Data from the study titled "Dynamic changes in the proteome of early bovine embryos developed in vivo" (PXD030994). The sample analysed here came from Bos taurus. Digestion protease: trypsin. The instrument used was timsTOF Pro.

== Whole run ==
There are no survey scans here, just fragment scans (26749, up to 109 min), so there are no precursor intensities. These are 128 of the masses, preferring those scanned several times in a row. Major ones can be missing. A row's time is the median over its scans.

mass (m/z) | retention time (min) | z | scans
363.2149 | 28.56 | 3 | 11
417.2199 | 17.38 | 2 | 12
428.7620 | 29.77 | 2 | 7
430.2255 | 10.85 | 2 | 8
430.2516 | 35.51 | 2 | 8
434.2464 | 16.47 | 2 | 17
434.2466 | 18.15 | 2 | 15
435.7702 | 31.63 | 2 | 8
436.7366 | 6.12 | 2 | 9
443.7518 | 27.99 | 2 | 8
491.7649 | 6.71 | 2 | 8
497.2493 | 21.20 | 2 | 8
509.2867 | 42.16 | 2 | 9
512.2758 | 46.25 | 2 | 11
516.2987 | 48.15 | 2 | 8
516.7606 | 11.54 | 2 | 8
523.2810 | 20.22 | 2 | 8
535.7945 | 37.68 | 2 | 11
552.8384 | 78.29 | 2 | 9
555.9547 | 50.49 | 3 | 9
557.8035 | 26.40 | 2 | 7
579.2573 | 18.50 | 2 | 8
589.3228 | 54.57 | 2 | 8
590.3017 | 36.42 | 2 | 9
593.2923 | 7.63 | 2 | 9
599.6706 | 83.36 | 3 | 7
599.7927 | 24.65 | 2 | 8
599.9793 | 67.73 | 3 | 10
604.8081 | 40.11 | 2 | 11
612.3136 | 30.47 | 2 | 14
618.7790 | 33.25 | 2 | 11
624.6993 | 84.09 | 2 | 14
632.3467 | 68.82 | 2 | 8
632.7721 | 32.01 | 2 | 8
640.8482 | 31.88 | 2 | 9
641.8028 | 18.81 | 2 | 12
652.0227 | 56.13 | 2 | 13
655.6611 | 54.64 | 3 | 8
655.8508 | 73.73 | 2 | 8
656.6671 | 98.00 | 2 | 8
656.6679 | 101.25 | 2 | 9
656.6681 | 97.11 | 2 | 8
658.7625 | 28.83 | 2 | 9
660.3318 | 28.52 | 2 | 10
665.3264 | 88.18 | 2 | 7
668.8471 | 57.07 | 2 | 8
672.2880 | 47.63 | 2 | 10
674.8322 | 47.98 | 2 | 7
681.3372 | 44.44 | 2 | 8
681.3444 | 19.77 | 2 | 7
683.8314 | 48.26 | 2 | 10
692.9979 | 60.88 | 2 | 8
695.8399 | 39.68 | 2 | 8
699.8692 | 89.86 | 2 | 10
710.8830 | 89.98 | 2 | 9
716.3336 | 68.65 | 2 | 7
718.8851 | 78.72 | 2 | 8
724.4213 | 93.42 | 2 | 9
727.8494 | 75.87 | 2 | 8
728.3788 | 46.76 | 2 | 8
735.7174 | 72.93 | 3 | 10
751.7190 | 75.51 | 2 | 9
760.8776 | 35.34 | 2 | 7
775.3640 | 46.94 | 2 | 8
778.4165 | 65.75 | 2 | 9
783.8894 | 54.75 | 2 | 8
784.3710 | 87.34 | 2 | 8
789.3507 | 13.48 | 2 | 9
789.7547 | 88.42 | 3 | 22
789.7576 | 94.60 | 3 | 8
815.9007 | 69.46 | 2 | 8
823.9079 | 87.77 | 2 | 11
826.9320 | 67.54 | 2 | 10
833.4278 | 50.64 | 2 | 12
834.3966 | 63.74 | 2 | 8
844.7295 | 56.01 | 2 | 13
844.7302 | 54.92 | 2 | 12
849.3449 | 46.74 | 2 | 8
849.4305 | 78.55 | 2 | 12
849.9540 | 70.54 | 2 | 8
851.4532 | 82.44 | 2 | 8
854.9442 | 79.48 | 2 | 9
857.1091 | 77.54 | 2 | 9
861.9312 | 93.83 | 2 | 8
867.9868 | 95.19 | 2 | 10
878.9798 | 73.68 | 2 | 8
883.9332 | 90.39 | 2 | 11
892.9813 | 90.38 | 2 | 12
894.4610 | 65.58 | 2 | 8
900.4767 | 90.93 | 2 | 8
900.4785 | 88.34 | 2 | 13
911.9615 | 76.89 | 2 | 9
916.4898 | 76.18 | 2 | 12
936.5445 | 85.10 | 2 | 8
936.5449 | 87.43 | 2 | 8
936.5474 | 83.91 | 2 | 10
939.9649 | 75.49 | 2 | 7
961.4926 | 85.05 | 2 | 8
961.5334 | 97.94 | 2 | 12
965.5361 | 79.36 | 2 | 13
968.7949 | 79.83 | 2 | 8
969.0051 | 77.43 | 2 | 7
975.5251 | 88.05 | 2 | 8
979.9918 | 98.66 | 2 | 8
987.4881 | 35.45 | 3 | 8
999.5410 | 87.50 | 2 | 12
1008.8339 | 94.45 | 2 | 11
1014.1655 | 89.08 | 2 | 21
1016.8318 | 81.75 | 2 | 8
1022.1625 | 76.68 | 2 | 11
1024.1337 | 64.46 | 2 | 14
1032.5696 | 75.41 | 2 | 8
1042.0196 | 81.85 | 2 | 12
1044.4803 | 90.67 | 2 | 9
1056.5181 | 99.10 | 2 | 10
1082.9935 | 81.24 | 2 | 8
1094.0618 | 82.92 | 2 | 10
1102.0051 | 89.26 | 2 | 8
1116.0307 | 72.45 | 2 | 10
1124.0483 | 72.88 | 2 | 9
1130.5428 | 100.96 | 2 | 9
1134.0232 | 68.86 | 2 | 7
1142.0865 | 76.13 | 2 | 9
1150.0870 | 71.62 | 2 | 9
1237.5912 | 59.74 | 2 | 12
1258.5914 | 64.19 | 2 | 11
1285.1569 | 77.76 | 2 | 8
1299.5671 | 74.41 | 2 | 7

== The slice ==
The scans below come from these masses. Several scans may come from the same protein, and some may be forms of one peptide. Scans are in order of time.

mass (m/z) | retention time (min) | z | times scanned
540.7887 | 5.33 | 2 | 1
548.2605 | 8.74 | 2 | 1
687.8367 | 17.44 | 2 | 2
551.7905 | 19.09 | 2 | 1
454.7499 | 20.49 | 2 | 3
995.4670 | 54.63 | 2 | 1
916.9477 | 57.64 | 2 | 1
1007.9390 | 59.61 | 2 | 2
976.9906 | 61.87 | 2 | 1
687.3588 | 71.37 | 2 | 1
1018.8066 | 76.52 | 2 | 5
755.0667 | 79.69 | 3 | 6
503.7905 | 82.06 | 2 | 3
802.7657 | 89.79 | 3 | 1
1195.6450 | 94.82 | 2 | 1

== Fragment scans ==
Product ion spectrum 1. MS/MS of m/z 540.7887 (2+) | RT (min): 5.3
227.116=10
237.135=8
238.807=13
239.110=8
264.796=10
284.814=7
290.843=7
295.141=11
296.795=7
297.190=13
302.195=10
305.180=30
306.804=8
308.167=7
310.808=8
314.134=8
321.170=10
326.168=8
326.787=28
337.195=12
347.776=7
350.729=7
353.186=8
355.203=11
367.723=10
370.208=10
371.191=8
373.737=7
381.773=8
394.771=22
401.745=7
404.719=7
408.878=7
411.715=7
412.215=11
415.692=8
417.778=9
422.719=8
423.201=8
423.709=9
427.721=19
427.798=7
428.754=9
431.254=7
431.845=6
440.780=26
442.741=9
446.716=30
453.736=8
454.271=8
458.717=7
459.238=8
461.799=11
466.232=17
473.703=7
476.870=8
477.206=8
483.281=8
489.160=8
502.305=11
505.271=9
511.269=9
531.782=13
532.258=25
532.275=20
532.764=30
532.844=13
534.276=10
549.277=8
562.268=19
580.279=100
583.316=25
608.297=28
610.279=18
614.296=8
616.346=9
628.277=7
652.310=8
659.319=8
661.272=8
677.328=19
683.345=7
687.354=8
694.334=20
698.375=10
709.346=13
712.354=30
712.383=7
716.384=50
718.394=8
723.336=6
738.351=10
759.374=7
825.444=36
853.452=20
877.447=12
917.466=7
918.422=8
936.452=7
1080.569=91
Shortlist:
#1 AGVHTNPVTGK [0.99]
Protein: Thioredoxin reductase 2, mitochondrial (TXNRD2, Q9N2I8)
Marked peaks:
- 305.180: y3
- 716.384: y7
- 853.452: y8
- 505.271: y10 2+
- 466.232: b5
- 580.279: b6
- 677.328: b7
- 877.447: b9
- 483.281: y5-H2O
- 698.375: y7-H2O
- 562.268: b6-H2O
- 659.319: b7-H2O
- 759.374: b8-NH3
- 531.782: parent-H2O 2+
- 532.275: parent-NH3 2+
- 1080.569: parent
- 412.215: internal TNPV

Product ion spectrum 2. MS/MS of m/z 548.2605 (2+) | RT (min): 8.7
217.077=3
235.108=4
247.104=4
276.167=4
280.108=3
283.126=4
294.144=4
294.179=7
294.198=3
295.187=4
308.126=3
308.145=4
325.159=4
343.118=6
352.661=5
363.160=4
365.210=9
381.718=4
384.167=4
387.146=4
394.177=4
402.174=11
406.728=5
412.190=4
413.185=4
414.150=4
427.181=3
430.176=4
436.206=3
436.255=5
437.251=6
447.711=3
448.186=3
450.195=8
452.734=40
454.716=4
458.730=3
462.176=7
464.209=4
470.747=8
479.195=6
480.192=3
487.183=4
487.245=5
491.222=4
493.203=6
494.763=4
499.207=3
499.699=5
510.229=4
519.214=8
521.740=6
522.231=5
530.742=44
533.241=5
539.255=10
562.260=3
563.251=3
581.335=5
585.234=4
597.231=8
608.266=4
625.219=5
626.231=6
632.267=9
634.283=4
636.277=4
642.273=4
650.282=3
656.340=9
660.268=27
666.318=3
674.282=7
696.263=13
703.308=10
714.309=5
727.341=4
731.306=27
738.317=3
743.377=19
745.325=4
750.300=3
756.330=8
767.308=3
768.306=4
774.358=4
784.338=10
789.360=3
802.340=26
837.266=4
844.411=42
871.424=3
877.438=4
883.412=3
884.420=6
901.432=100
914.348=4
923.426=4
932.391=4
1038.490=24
Shortlist:
#1 GHGTSGYAAFK [0.99]
Protein: Zona pellucida sperm-binding protein 2 (ZP2, Q9BH10)
Marked peaks:
- 294.179: y2
- 365.210: y3
- 436.255: y4
- 656.340: y6
- 743.377: y7
- 844.411: y8
- 901.432: y9
- 1038.490: y10
- 660.268: b7
- 731.306: b8
- 802.340: b9
- 276.167: y2-H2O
- 883.412: y9-H2O
- 884.420: y9-NH3
- 479.195: b6-H2O
- 784.338: b9-H2O
- 703.308: a8
- 539.255: parent-H2O 2+

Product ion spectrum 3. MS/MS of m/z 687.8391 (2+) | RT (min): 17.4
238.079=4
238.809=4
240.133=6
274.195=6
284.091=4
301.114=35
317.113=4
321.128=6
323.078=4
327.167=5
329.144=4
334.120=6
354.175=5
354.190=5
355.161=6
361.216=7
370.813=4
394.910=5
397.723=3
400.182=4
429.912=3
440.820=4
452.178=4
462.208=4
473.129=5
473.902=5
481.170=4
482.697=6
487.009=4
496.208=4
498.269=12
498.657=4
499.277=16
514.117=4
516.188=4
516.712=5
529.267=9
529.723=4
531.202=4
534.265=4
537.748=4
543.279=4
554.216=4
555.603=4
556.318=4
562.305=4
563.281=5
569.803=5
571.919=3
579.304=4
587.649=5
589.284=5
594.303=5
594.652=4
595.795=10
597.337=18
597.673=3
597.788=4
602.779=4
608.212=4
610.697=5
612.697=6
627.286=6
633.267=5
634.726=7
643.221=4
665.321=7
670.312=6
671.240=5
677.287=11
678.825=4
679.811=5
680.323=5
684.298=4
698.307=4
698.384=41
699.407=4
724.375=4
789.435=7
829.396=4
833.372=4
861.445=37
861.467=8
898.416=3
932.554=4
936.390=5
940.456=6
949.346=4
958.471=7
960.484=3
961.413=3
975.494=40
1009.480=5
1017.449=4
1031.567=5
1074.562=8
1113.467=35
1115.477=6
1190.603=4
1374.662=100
Shortlist:
#1 ANDVNYTVHSVR [0.99]
Protein: Tripeptidyl-peptidase 2 (TPP2, A5PK39)
Marked peaks:
- 361.216: y3
- 498.269: y4
- 597.337: y5
- 698.384: y6
- 861.467: y7
- 975.494: y8
- 1074.562: y9
- 301.114: b3
- 400.182: b4
- 677.287: b6
- 958.471: y8-NH3
- 529.267: y9-NH3 2+
- 284.091: b3-NH3
- 496.208: b5-H2O
- 678.825: parent-H2O 2+
- 1374.662: parent
- 329.144: internal NDV

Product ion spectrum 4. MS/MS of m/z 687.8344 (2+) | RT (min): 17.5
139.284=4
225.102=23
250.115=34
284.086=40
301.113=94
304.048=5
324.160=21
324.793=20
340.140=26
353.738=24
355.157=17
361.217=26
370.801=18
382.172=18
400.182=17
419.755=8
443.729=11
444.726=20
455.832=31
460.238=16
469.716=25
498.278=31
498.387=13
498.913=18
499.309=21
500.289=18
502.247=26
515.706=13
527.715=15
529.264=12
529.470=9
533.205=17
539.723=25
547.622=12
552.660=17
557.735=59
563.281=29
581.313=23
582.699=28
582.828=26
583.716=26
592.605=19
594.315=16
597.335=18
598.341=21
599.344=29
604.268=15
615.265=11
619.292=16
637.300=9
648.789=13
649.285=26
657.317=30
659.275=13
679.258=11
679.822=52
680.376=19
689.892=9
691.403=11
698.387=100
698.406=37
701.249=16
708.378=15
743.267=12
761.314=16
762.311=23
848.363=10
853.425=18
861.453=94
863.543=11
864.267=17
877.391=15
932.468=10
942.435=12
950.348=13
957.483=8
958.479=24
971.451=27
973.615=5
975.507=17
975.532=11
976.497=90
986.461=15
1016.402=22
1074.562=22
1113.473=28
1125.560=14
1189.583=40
Same precursor as scan 3 and at about the same time. Shared peaks include that scan's b4, y3, y4, y5, y6, y7, y8 and y9.
Shortlist:
#1 ANDVNYTVHSVR [0.99]
Protein: Tripeptidyl-peptidase 2 (TPP2, A5PK39)
Marked peaks:
- 361.217: y3
- 498.278: y4
- 597.335: y5
- 698.387: y6
- 861.453: y7
- 975.507: y8
- 1074.562: y9
- 1189.583: y10
- 301.113: b3
- 400.182: b4
- 877.391: b8
- 680.376: y6-H2O
- 957.483: y8-H2O
- 958.479: y8-NH3
- 529.264: y9-NH3 2+
- 284.086: b3-NH3
- 382.172: b4-H2O
- 659.275: b6-H2O
- 761.314: b7-NH3

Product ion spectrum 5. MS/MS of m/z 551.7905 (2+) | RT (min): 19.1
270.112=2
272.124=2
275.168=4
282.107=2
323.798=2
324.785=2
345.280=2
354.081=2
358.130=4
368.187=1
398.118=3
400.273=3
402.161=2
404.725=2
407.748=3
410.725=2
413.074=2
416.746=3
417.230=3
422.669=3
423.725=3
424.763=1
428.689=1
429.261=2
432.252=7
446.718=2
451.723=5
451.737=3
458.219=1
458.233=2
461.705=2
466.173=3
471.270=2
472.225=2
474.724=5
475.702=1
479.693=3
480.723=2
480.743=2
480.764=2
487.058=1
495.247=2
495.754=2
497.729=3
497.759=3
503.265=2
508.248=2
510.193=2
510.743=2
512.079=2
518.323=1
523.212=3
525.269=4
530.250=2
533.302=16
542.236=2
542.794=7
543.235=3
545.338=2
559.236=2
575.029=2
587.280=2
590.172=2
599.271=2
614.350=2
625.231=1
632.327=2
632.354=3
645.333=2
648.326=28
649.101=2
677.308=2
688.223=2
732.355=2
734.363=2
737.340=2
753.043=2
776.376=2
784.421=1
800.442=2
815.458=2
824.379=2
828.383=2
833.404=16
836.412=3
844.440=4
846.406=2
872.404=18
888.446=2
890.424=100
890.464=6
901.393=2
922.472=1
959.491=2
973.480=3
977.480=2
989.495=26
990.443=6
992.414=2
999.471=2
Shortlist:
#1 IVGGQDTSLGR [0.99]
Protein: Serine protease hepsin (HPN, A1L5C6)
Marked peaks:
- 432.252: y4
- 533.302: y5
- 648.326: y6
- 776.376: y7
- 833.404: y8
- 890.424: y9
- 989.495: y10
- 495.247: y10 2+
- 872.404: y9-H2O
- 542.794: parent-H2O 2+
- 358.130: internal GGQD
- 402.161: internal GQDT

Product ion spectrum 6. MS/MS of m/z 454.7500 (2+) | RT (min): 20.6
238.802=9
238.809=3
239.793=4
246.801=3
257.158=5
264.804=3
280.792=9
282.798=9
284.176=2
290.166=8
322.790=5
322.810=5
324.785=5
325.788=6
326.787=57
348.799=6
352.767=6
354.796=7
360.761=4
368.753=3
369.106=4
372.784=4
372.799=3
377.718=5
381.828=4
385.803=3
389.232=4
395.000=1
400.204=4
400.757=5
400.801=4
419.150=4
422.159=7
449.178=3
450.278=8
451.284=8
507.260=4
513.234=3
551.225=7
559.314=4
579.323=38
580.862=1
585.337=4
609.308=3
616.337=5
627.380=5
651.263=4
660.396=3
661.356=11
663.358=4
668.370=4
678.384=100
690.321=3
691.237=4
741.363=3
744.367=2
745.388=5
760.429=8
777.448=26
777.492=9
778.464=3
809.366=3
Shortlist:
#1 MVVEFKR [0.95]
Protein: Zona pellucida sperm-binding protein 2 (ZP2, Q9BH10)
Marked peaks:
- 450.278: y3
- 579.323: y4
- 290.166: y4 2+
- 678.384: y5
- 777.448: y6
- 389.232: y6 2+
- 661.356: y5-NH3
- 760.429: y6-NH3

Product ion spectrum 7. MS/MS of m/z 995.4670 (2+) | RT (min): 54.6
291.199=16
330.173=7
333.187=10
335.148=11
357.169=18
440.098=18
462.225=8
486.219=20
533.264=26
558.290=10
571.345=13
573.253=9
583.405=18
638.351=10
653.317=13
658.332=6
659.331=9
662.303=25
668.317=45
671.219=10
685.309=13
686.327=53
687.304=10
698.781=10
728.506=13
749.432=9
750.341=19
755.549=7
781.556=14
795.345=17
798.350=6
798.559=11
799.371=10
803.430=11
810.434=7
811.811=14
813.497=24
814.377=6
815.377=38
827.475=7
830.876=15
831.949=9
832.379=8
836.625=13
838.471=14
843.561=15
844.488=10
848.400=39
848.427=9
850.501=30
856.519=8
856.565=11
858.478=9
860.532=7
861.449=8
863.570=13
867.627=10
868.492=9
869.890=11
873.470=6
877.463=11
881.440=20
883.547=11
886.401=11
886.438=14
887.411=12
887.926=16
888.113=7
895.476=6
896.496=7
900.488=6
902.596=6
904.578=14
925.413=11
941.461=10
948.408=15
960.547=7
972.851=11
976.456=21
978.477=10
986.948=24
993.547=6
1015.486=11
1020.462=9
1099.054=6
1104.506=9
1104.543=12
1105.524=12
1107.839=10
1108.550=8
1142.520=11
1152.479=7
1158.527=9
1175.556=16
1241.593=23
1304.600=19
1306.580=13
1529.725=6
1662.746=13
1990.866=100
Shortlist:
#1 SELQDIEAQQVSEAESAR [0.99]
Protein: Golgin subfamily A member 5 (GOLGA5, A5D7A5)
Marked peaks:
- 333.187: y3
- 462.225: y4
- 533.264: y5
- 662.303: y6
- 848.400: y8
- 976.456: y9
- 1104.506: y10
- 1175.556: y11
- 1304.600: y12
- 830.876: y15 2+
- 887.411: y16 2+
- 573.253: b5
- 686.327: b6
- 815.377: b7
- 886.401: b8
- 1142.520: b10
- 1241.593: b11
- 1158.527: y11-NH3
- 668.317: b6-H2O
- 798.350: b7-NH3
- 658.332: a6
- 986.948: parent-NH3 2+

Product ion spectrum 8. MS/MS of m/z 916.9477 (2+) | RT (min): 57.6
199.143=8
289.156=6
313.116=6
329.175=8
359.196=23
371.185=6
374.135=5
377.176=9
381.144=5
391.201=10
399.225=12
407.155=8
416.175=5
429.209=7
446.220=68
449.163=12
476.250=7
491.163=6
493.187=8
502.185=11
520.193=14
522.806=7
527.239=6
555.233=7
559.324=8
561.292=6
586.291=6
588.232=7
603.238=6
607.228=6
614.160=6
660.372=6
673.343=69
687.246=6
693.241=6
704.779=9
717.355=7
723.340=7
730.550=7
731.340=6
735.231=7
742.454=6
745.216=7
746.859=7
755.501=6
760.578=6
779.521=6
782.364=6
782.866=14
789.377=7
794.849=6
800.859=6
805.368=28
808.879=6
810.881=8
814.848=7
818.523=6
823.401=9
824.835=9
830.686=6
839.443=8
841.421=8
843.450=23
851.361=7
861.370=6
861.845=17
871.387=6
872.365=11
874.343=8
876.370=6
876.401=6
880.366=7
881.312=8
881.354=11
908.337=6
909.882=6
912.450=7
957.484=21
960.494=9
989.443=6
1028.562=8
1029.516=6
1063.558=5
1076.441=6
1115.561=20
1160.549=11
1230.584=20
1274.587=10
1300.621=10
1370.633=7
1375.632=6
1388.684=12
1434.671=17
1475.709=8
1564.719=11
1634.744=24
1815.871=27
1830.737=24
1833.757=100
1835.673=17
Shortlist:
#1 VVAEGFDSANGINISPDK [0.99]
Protein: Serum paraoxonase/arylesterase 2 (PON2, Q58DS7)
Marked peaks:
- 359.196: y3
- 446.220: y4
- 673.343: y6
- 843.450: y8
- 957.484: y9
- 1115.561: y11
- 1230.584: y12
- 1434.671: y14
- 782.364: y15 2+
- 1634.744: y16
- 199.143: b2
- 399.225: b4
- 805.368: b8
- 876.401: b9
- 1160.549: b12
- 1274.587: b13
- 808.879: y16-H2O 2+
- 1370.633: b14-NH3
- 407.155: internal GFDS
- 449.163: internal EGFD

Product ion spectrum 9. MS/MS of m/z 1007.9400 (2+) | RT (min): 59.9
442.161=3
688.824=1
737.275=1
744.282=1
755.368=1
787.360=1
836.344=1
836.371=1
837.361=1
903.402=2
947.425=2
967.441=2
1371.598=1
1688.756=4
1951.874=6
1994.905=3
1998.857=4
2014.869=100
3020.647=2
Shortlist:
#1 NPDDPDTVDVIM[+15.9949]HM[+15.9949]LDR [0.60]
Protein: Filaggrin-2 (FLG2, Q5D862, Homo sapiens), a common contaminant, if the peptide is right
Marked peaks:
- 947.425: y7
- 787.360: y13 2+
- 1688.756: y14
- 442.161: b4
- 755.368: y13-CH4SO 2+
- 836.371: y14-NH3 2+
- 737.275: b7-H2O
- 836.344: b8-H2O

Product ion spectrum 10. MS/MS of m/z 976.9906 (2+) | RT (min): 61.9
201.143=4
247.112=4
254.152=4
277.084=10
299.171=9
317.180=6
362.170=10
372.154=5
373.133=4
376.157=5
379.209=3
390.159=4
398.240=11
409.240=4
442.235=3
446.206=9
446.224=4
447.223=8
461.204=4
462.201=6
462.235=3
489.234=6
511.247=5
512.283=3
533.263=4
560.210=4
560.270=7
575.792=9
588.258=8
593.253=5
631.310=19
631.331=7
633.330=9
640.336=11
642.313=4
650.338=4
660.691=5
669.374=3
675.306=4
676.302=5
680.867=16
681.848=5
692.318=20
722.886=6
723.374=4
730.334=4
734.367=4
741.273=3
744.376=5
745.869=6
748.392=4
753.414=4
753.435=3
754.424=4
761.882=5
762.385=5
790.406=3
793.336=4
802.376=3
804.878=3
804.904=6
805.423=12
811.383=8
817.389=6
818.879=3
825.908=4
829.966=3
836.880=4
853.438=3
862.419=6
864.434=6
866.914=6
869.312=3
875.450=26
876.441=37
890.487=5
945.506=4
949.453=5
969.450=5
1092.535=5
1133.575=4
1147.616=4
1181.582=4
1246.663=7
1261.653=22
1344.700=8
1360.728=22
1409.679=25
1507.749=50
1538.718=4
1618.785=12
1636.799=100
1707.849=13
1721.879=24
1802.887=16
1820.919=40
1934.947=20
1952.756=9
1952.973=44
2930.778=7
Shortlist:
#1 NIAVNQLHNSGIVM[+15.9949]EIAN [0.99]
Protein: Zona pellucida sperm-binding protein 2 (ZP2, Q9BH10)
Marked peaks:
- 317.180: y3
- 446.224: y4
- 593.253: y5
- 692.318: y6
- 805.423: y7
- 862.419: y8
- 949.453: y9
- 299.171: b3
- 398.240: b4
- 512.283: b5
- 640.336: b6
- 753.435: b7
- 890.487: b8
- 1261.653: b12
- 631.331: b12 2+
- 1360.728: b13
- 680.867: b13 2+
- 1507.749: b14
- 1636.799: b15
- 875.450: b16 2+
- 1820.919: b17
- 675.306: y6-NH3
- 1538.718: y14-NH3
- 1707.849: y16-H2O
- 745.869: b14-NH3 2+
- 1618.785: b15-H2O
- 1802.887: b17-H2O
- 1952.973: parent
- 247.112: internal VM[+15.9949]
- 277.084: internal M[+15.9949]E
- 379.209: internal QLH
- 461.204: internal M[+15.9949]EIA
- 489.234: internal IVM[+15.9949]E

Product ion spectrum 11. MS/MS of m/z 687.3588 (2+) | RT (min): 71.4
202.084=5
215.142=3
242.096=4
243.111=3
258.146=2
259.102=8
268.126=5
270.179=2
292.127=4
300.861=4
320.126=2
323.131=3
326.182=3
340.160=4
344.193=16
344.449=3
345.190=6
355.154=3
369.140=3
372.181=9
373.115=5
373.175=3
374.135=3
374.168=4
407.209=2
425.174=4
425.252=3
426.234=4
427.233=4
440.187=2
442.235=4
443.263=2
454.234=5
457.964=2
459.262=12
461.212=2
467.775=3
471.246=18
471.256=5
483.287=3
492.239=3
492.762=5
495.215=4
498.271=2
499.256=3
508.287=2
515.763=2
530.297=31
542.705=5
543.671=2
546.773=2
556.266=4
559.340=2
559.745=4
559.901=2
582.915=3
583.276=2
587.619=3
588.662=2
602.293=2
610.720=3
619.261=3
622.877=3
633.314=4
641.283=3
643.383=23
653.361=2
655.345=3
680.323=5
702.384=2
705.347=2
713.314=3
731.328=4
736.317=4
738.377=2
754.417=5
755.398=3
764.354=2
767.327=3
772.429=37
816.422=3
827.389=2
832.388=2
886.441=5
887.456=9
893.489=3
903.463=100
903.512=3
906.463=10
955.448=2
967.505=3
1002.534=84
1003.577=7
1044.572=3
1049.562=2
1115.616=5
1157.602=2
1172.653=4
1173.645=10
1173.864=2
Shortlist:
#1 NSGIVMEIANGLR [0.99]
Protein: Zona pellucida sperm-binding protein 2 (ZP2, Q9BH10)
Marked peaks:
- 459.262: y4
- 530.297: y5
- 643.383: y6
- 772.429: y7
- 903.463: y8
- 1002.534: y9
- 1115.616: y10
- 1172.653: y11
- 202.084: b2
- 259.102: b3
- 372.181: b4
- 471.256: b5
- 602.293: b6
- 731.328: b7
- 442.235: y4-NH3
- 754.417: y7-H2O
- 755.398: y7-NH3
- 886.441: y8-NH3
- 492.762: y9-H2O 2+
- 355.154: b4-NH3
- 454.234: b5-NH3
- 713.314: b7-H2O
- 827.389: b8-NH3
- 344.193: a4
- 270.179: internal GIV

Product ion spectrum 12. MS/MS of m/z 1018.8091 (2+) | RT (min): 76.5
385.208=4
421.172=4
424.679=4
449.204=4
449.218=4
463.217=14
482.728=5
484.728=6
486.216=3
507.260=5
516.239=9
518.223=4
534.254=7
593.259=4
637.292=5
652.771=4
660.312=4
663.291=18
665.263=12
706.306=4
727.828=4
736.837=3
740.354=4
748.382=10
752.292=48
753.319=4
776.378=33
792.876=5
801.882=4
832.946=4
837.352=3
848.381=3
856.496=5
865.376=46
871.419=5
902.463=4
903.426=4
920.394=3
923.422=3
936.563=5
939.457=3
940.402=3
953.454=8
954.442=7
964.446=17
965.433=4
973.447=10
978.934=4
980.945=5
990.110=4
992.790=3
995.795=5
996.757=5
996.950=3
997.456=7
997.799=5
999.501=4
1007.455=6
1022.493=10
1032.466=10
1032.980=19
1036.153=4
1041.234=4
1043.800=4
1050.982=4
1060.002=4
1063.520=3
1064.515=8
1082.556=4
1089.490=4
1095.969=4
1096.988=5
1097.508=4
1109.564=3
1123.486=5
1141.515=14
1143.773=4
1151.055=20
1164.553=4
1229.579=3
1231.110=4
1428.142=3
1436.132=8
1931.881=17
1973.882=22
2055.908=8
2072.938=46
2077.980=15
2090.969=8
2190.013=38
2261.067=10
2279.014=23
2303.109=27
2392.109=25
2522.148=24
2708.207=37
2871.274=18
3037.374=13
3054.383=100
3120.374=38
Shortlist: no peptide assigned
Seems to contain ions of: ALYDAELSQMQTHISDTSVVLSM[+15.9949]DNNR, 3+, precursor 1018.80. Ions: b4 463.217, b5 534.254, y5 665.263, b7 776.378, y8 964.446, y9 1063.520, b19 2090.969, b21 2303.109, y21 2392.109

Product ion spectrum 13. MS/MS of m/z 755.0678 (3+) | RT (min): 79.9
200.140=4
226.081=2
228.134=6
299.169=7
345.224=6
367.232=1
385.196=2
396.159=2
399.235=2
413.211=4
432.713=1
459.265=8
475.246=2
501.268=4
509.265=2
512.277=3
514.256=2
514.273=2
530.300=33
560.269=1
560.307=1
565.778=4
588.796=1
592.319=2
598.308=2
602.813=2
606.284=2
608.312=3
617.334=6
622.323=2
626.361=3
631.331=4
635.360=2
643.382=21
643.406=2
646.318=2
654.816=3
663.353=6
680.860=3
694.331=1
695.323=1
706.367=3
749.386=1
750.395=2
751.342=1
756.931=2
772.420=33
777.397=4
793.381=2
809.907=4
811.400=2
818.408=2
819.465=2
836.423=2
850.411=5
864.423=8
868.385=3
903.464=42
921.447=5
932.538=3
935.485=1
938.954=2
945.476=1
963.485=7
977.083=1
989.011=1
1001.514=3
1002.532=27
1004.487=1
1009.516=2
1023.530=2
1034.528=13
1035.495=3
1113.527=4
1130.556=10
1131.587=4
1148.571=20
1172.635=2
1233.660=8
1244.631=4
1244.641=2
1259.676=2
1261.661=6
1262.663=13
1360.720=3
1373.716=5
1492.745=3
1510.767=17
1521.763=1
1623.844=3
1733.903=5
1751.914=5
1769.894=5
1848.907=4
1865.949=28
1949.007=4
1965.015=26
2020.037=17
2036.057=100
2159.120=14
Compared with scan 11, the neutral mass is about 889.48 Da heavier. The peaks in common include that scan's y4, y5, y6, y7, y8, y9 and y11. Shifted by that mass: that scan's b3 to 1148.571 (b11 here), b4 to 1261.661 (b12 here), b5 to 1360.720 (b13 here).
Shortlist:
#1 NIAVNQLHNSGIVMEIANGLR [0.99]
Protein: Zona pellucida sperm-binding protein 2 (ZP2, Q9BH10)
Marked peaks:
- 345.224: y3
- 459.265: y4
- 530.300: y5
- 643.382: y6
- 772.420: y7
- 903.464: y8
- 1002.532: y9
- 1172.635: y11
- 1259.676: y12
- 1373.716: y13
- 1510.767: y14
- 1623.844: y15
- 1751.914: y16
- 1865.949: y17
- 1965.015: y18
- 2036.057: y19
- 228.134: b2
- 299.169: b3
- 512.277: b5
- 1148.571: b11
- 1261.661: b12
- 631.331: b12 2+
- 1360.720: b13
- 680.860: b13 2+
- 1733.903: b16
- 626.361: y6-NH3
- 1492.745: y14-H2O
- 1848.907: y17-NH3
- 1009.516: y19-H2O 2+
- 622.323: b6-H2O
- 1130.556: b11-H2O
- 565.778: b11-H2O 2+
- 1244.641: b12-NH3
- 200.140: a2
- 1233.660: a12
- 749.386: parent-NH3 3+
- 396.159: internal HNSG
- 413.211: internal AVNQ

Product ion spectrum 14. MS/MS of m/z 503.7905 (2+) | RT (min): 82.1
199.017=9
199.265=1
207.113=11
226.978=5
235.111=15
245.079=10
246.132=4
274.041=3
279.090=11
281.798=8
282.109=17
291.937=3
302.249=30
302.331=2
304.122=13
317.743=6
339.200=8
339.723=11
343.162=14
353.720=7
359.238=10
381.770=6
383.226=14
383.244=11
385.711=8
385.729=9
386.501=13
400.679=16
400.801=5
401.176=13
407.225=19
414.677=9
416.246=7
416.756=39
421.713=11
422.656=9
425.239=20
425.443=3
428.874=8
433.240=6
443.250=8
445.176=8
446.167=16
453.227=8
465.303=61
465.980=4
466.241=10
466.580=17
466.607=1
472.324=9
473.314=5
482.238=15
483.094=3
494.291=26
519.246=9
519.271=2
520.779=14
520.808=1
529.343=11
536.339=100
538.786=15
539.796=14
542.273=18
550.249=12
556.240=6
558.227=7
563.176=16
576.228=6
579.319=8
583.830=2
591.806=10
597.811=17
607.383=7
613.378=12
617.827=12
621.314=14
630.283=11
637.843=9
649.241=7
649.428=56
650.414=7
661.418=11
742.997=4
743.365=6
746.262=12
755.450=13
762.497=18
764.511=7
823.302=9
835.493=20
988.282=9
Shortlist:
#1 EDIILLYK [0.90]
Protein: Regulator of G protein signaling like 1 (RGSL1, A0AAA9TLT5)
Marked peaks:
- 536.339: y4
- 649.428: y5
- 245.079: b2
- 453.227: b4-H2O

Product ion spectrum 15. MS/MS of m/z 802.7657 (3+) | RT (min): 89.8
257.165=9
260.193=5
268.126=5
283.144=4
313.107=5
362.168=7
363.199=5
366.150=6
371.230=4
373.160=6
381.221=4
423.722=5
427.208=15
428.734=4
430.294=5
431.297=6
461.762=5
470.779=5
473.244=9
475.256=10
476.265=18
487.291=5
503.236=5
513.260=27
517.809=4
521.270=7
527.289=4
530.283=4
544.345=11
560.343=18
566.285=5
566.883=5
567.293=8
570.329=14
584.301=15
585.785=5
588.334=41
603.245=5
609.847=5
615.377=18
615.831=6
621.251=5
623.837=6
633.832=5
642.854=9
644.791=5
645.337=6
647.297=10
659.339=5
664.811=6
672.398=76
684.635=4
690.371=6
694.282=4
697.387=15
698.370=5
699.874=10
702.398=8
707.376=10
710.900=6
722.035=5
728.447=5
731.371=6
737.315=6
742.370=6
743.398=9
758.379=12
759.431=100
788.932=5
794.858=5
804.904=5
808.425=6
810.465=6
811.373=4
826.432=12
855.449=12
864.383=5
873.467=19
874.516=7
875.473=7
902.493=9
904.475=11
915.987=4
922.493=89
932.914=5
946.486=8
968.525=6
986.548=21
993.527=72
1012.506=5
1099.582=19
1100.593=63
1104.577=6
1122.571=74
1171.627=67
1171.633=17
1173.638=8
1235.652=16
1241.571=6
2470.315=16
Shortlist:
#1 IITM[+15.9949]LPTSINAIEAYSGANGILK [0.99]
Protein: 3-hydroxyisobutyrate dehydrogenase, mitochondrial (HIBADH, Q2HJD7)
Marked peaks:
- 260.193: y2
- 430.294: y4
- 544.345: y5
- 615.377: y6
- 672.398: y7
- 759.431: y8
- 922.493: y9
- 993.527: y10
- 1122.571: y11
- 1235.652: y12
- 475.256: b4
- 588.334: b5
- 873.467: b8
- 986.548: b9
- 1100.593: b10
- 1171.633: b11
- 904.475: y9-H2O
- 645.337: y13-NH3 2+
- 570.329: b5-H2O
- 855.449: b8-H2O
- 560.343: a5
- 513.260: internal PTSIN
- 584.301: internal PTSINA

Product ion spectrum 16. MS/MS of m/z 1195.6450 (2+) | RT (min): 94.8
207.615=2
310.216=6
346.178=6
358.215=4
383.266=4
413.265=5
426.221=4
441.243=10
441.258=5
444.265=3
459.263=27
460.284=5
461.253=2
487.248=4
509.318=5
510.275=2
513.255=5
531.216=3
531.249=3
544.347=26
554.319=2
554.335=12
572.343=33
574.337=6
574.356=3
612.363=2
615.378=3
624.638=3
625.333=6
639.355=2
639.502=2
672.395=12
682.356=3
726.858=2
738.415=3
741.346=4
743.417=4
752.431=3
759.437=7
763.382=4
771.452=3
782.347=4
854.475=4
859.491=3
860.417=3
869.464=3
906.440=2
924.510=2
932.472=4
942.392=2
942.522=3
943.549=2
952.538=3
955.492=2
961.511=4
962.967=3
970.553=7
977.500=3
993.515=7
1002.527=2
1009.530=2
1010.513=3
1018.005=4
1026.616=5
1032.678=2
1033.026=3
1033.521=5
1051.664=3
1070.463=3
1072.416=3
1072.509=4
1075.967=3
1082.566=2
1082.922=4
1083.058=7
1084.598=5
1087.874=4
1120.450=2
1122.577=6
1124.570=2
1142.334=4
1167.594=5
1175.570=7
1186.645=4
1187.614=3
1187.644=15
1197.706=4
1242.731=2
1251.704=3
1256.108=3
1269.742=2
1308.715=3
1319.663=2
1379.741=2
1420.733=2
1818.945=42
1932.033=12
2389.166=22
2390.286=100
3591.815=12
Against scan 15, the neutral mass is about 16.00 Da lighter. Recurring here: that scan's y5, y6, y7, y8, y10 and y11. Shifted by that mass: scan 15's b4 to 459.263, b5 to 572.343, b9 to 970.553, b10 to 1084.598.
Shortlist:
#1 IITMLPTSINAIEAYSGANGILK [0.90]
Protein: 3-hydroxyisobutyrate dehydrogenase, mitochondrial (HIBADH, Q2HJD7)
Marked peaks:
- 544.347: y5
- 615.378: y6
- 672.395: y7
- 759.437: y8
- 993.515: y10
- 1122.577: y11
- 1420.733: y14
- 1818.945: y18
- 1932.033: y19
- 1082.566: y21 2+
- 459.263: b4
- 572.343: b5
- 970.553: b9
- 1084.598: b10
- 413.265: y4-NH3
- 310.216: b3-H2O
- 441.258: b4-H2O
- 554.335: b5-H2O
- 752.431: b7-H2O
- 952.538: b9-H2O
- 1251.704: b12-NH3
- 1379.741: b13-H2O
- 1186.645: parent-H2O 2+
- 2390.286: parent
- 346.178: internal ITM

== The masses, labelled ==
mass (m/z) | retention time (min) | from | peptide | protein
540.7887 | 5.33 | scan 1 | AGVHTNPVTGK | TXNRD2
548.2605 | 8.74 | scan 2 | GHGTSGYAAFK | ZP2
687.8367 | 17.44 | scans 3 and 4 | ANDVNYTVHSVR | TPP2
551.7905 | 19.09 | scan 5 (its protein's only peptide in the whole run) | IVGGQDTSLGR | HPN (rests on one peptide)
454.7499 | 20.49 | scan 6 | MVVEFKR | ZP2
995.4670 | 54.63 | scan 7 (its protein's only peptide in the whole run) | SELQDIEAQQVSEAESAR | GOLGA5 (rests on one peptide)
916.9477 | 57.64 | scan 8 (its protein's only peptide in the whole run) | VVAEGFDSANGINISPDK | PON2 (rests on one peptide)
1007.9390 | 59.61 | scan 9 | NPDDPDTVDVIM[+15.9949]HM[+15.9949]LDR (uncertain) | FLG2 of Homo sapiens, a contaminant, if the peptide is right
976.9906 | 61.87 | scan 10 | NIAVNQLHNSGIVM[+15.9949]EIAN | ZP2
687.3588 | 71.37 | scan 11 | NSGIVMEIANGLR | ZP2
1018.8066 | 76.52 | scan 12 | unknown | -
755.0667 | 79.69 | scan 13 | NIAVNQLHNSGIVMEIANGLR | ZP2
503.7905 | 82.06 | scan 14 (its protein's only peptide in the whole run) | EDIILLYK | RGSL1 (rests on one peptide)
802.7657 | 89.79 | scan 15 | IITM[+15.9949]LPTSINAIEAYSGANGILK | HIBADH
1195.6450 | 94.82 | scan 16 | IITMLPTSINAIEAYSGANGILK | HIBADH

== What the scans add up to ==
- Scans 2, 6, 10, 11 and 13: 5 peptides of Zona pellucida sperm-binding protein 2 (ZP2, Q9BH10). These scans cover residues 56-62, 288-308 and 672-682 of its 713 residues.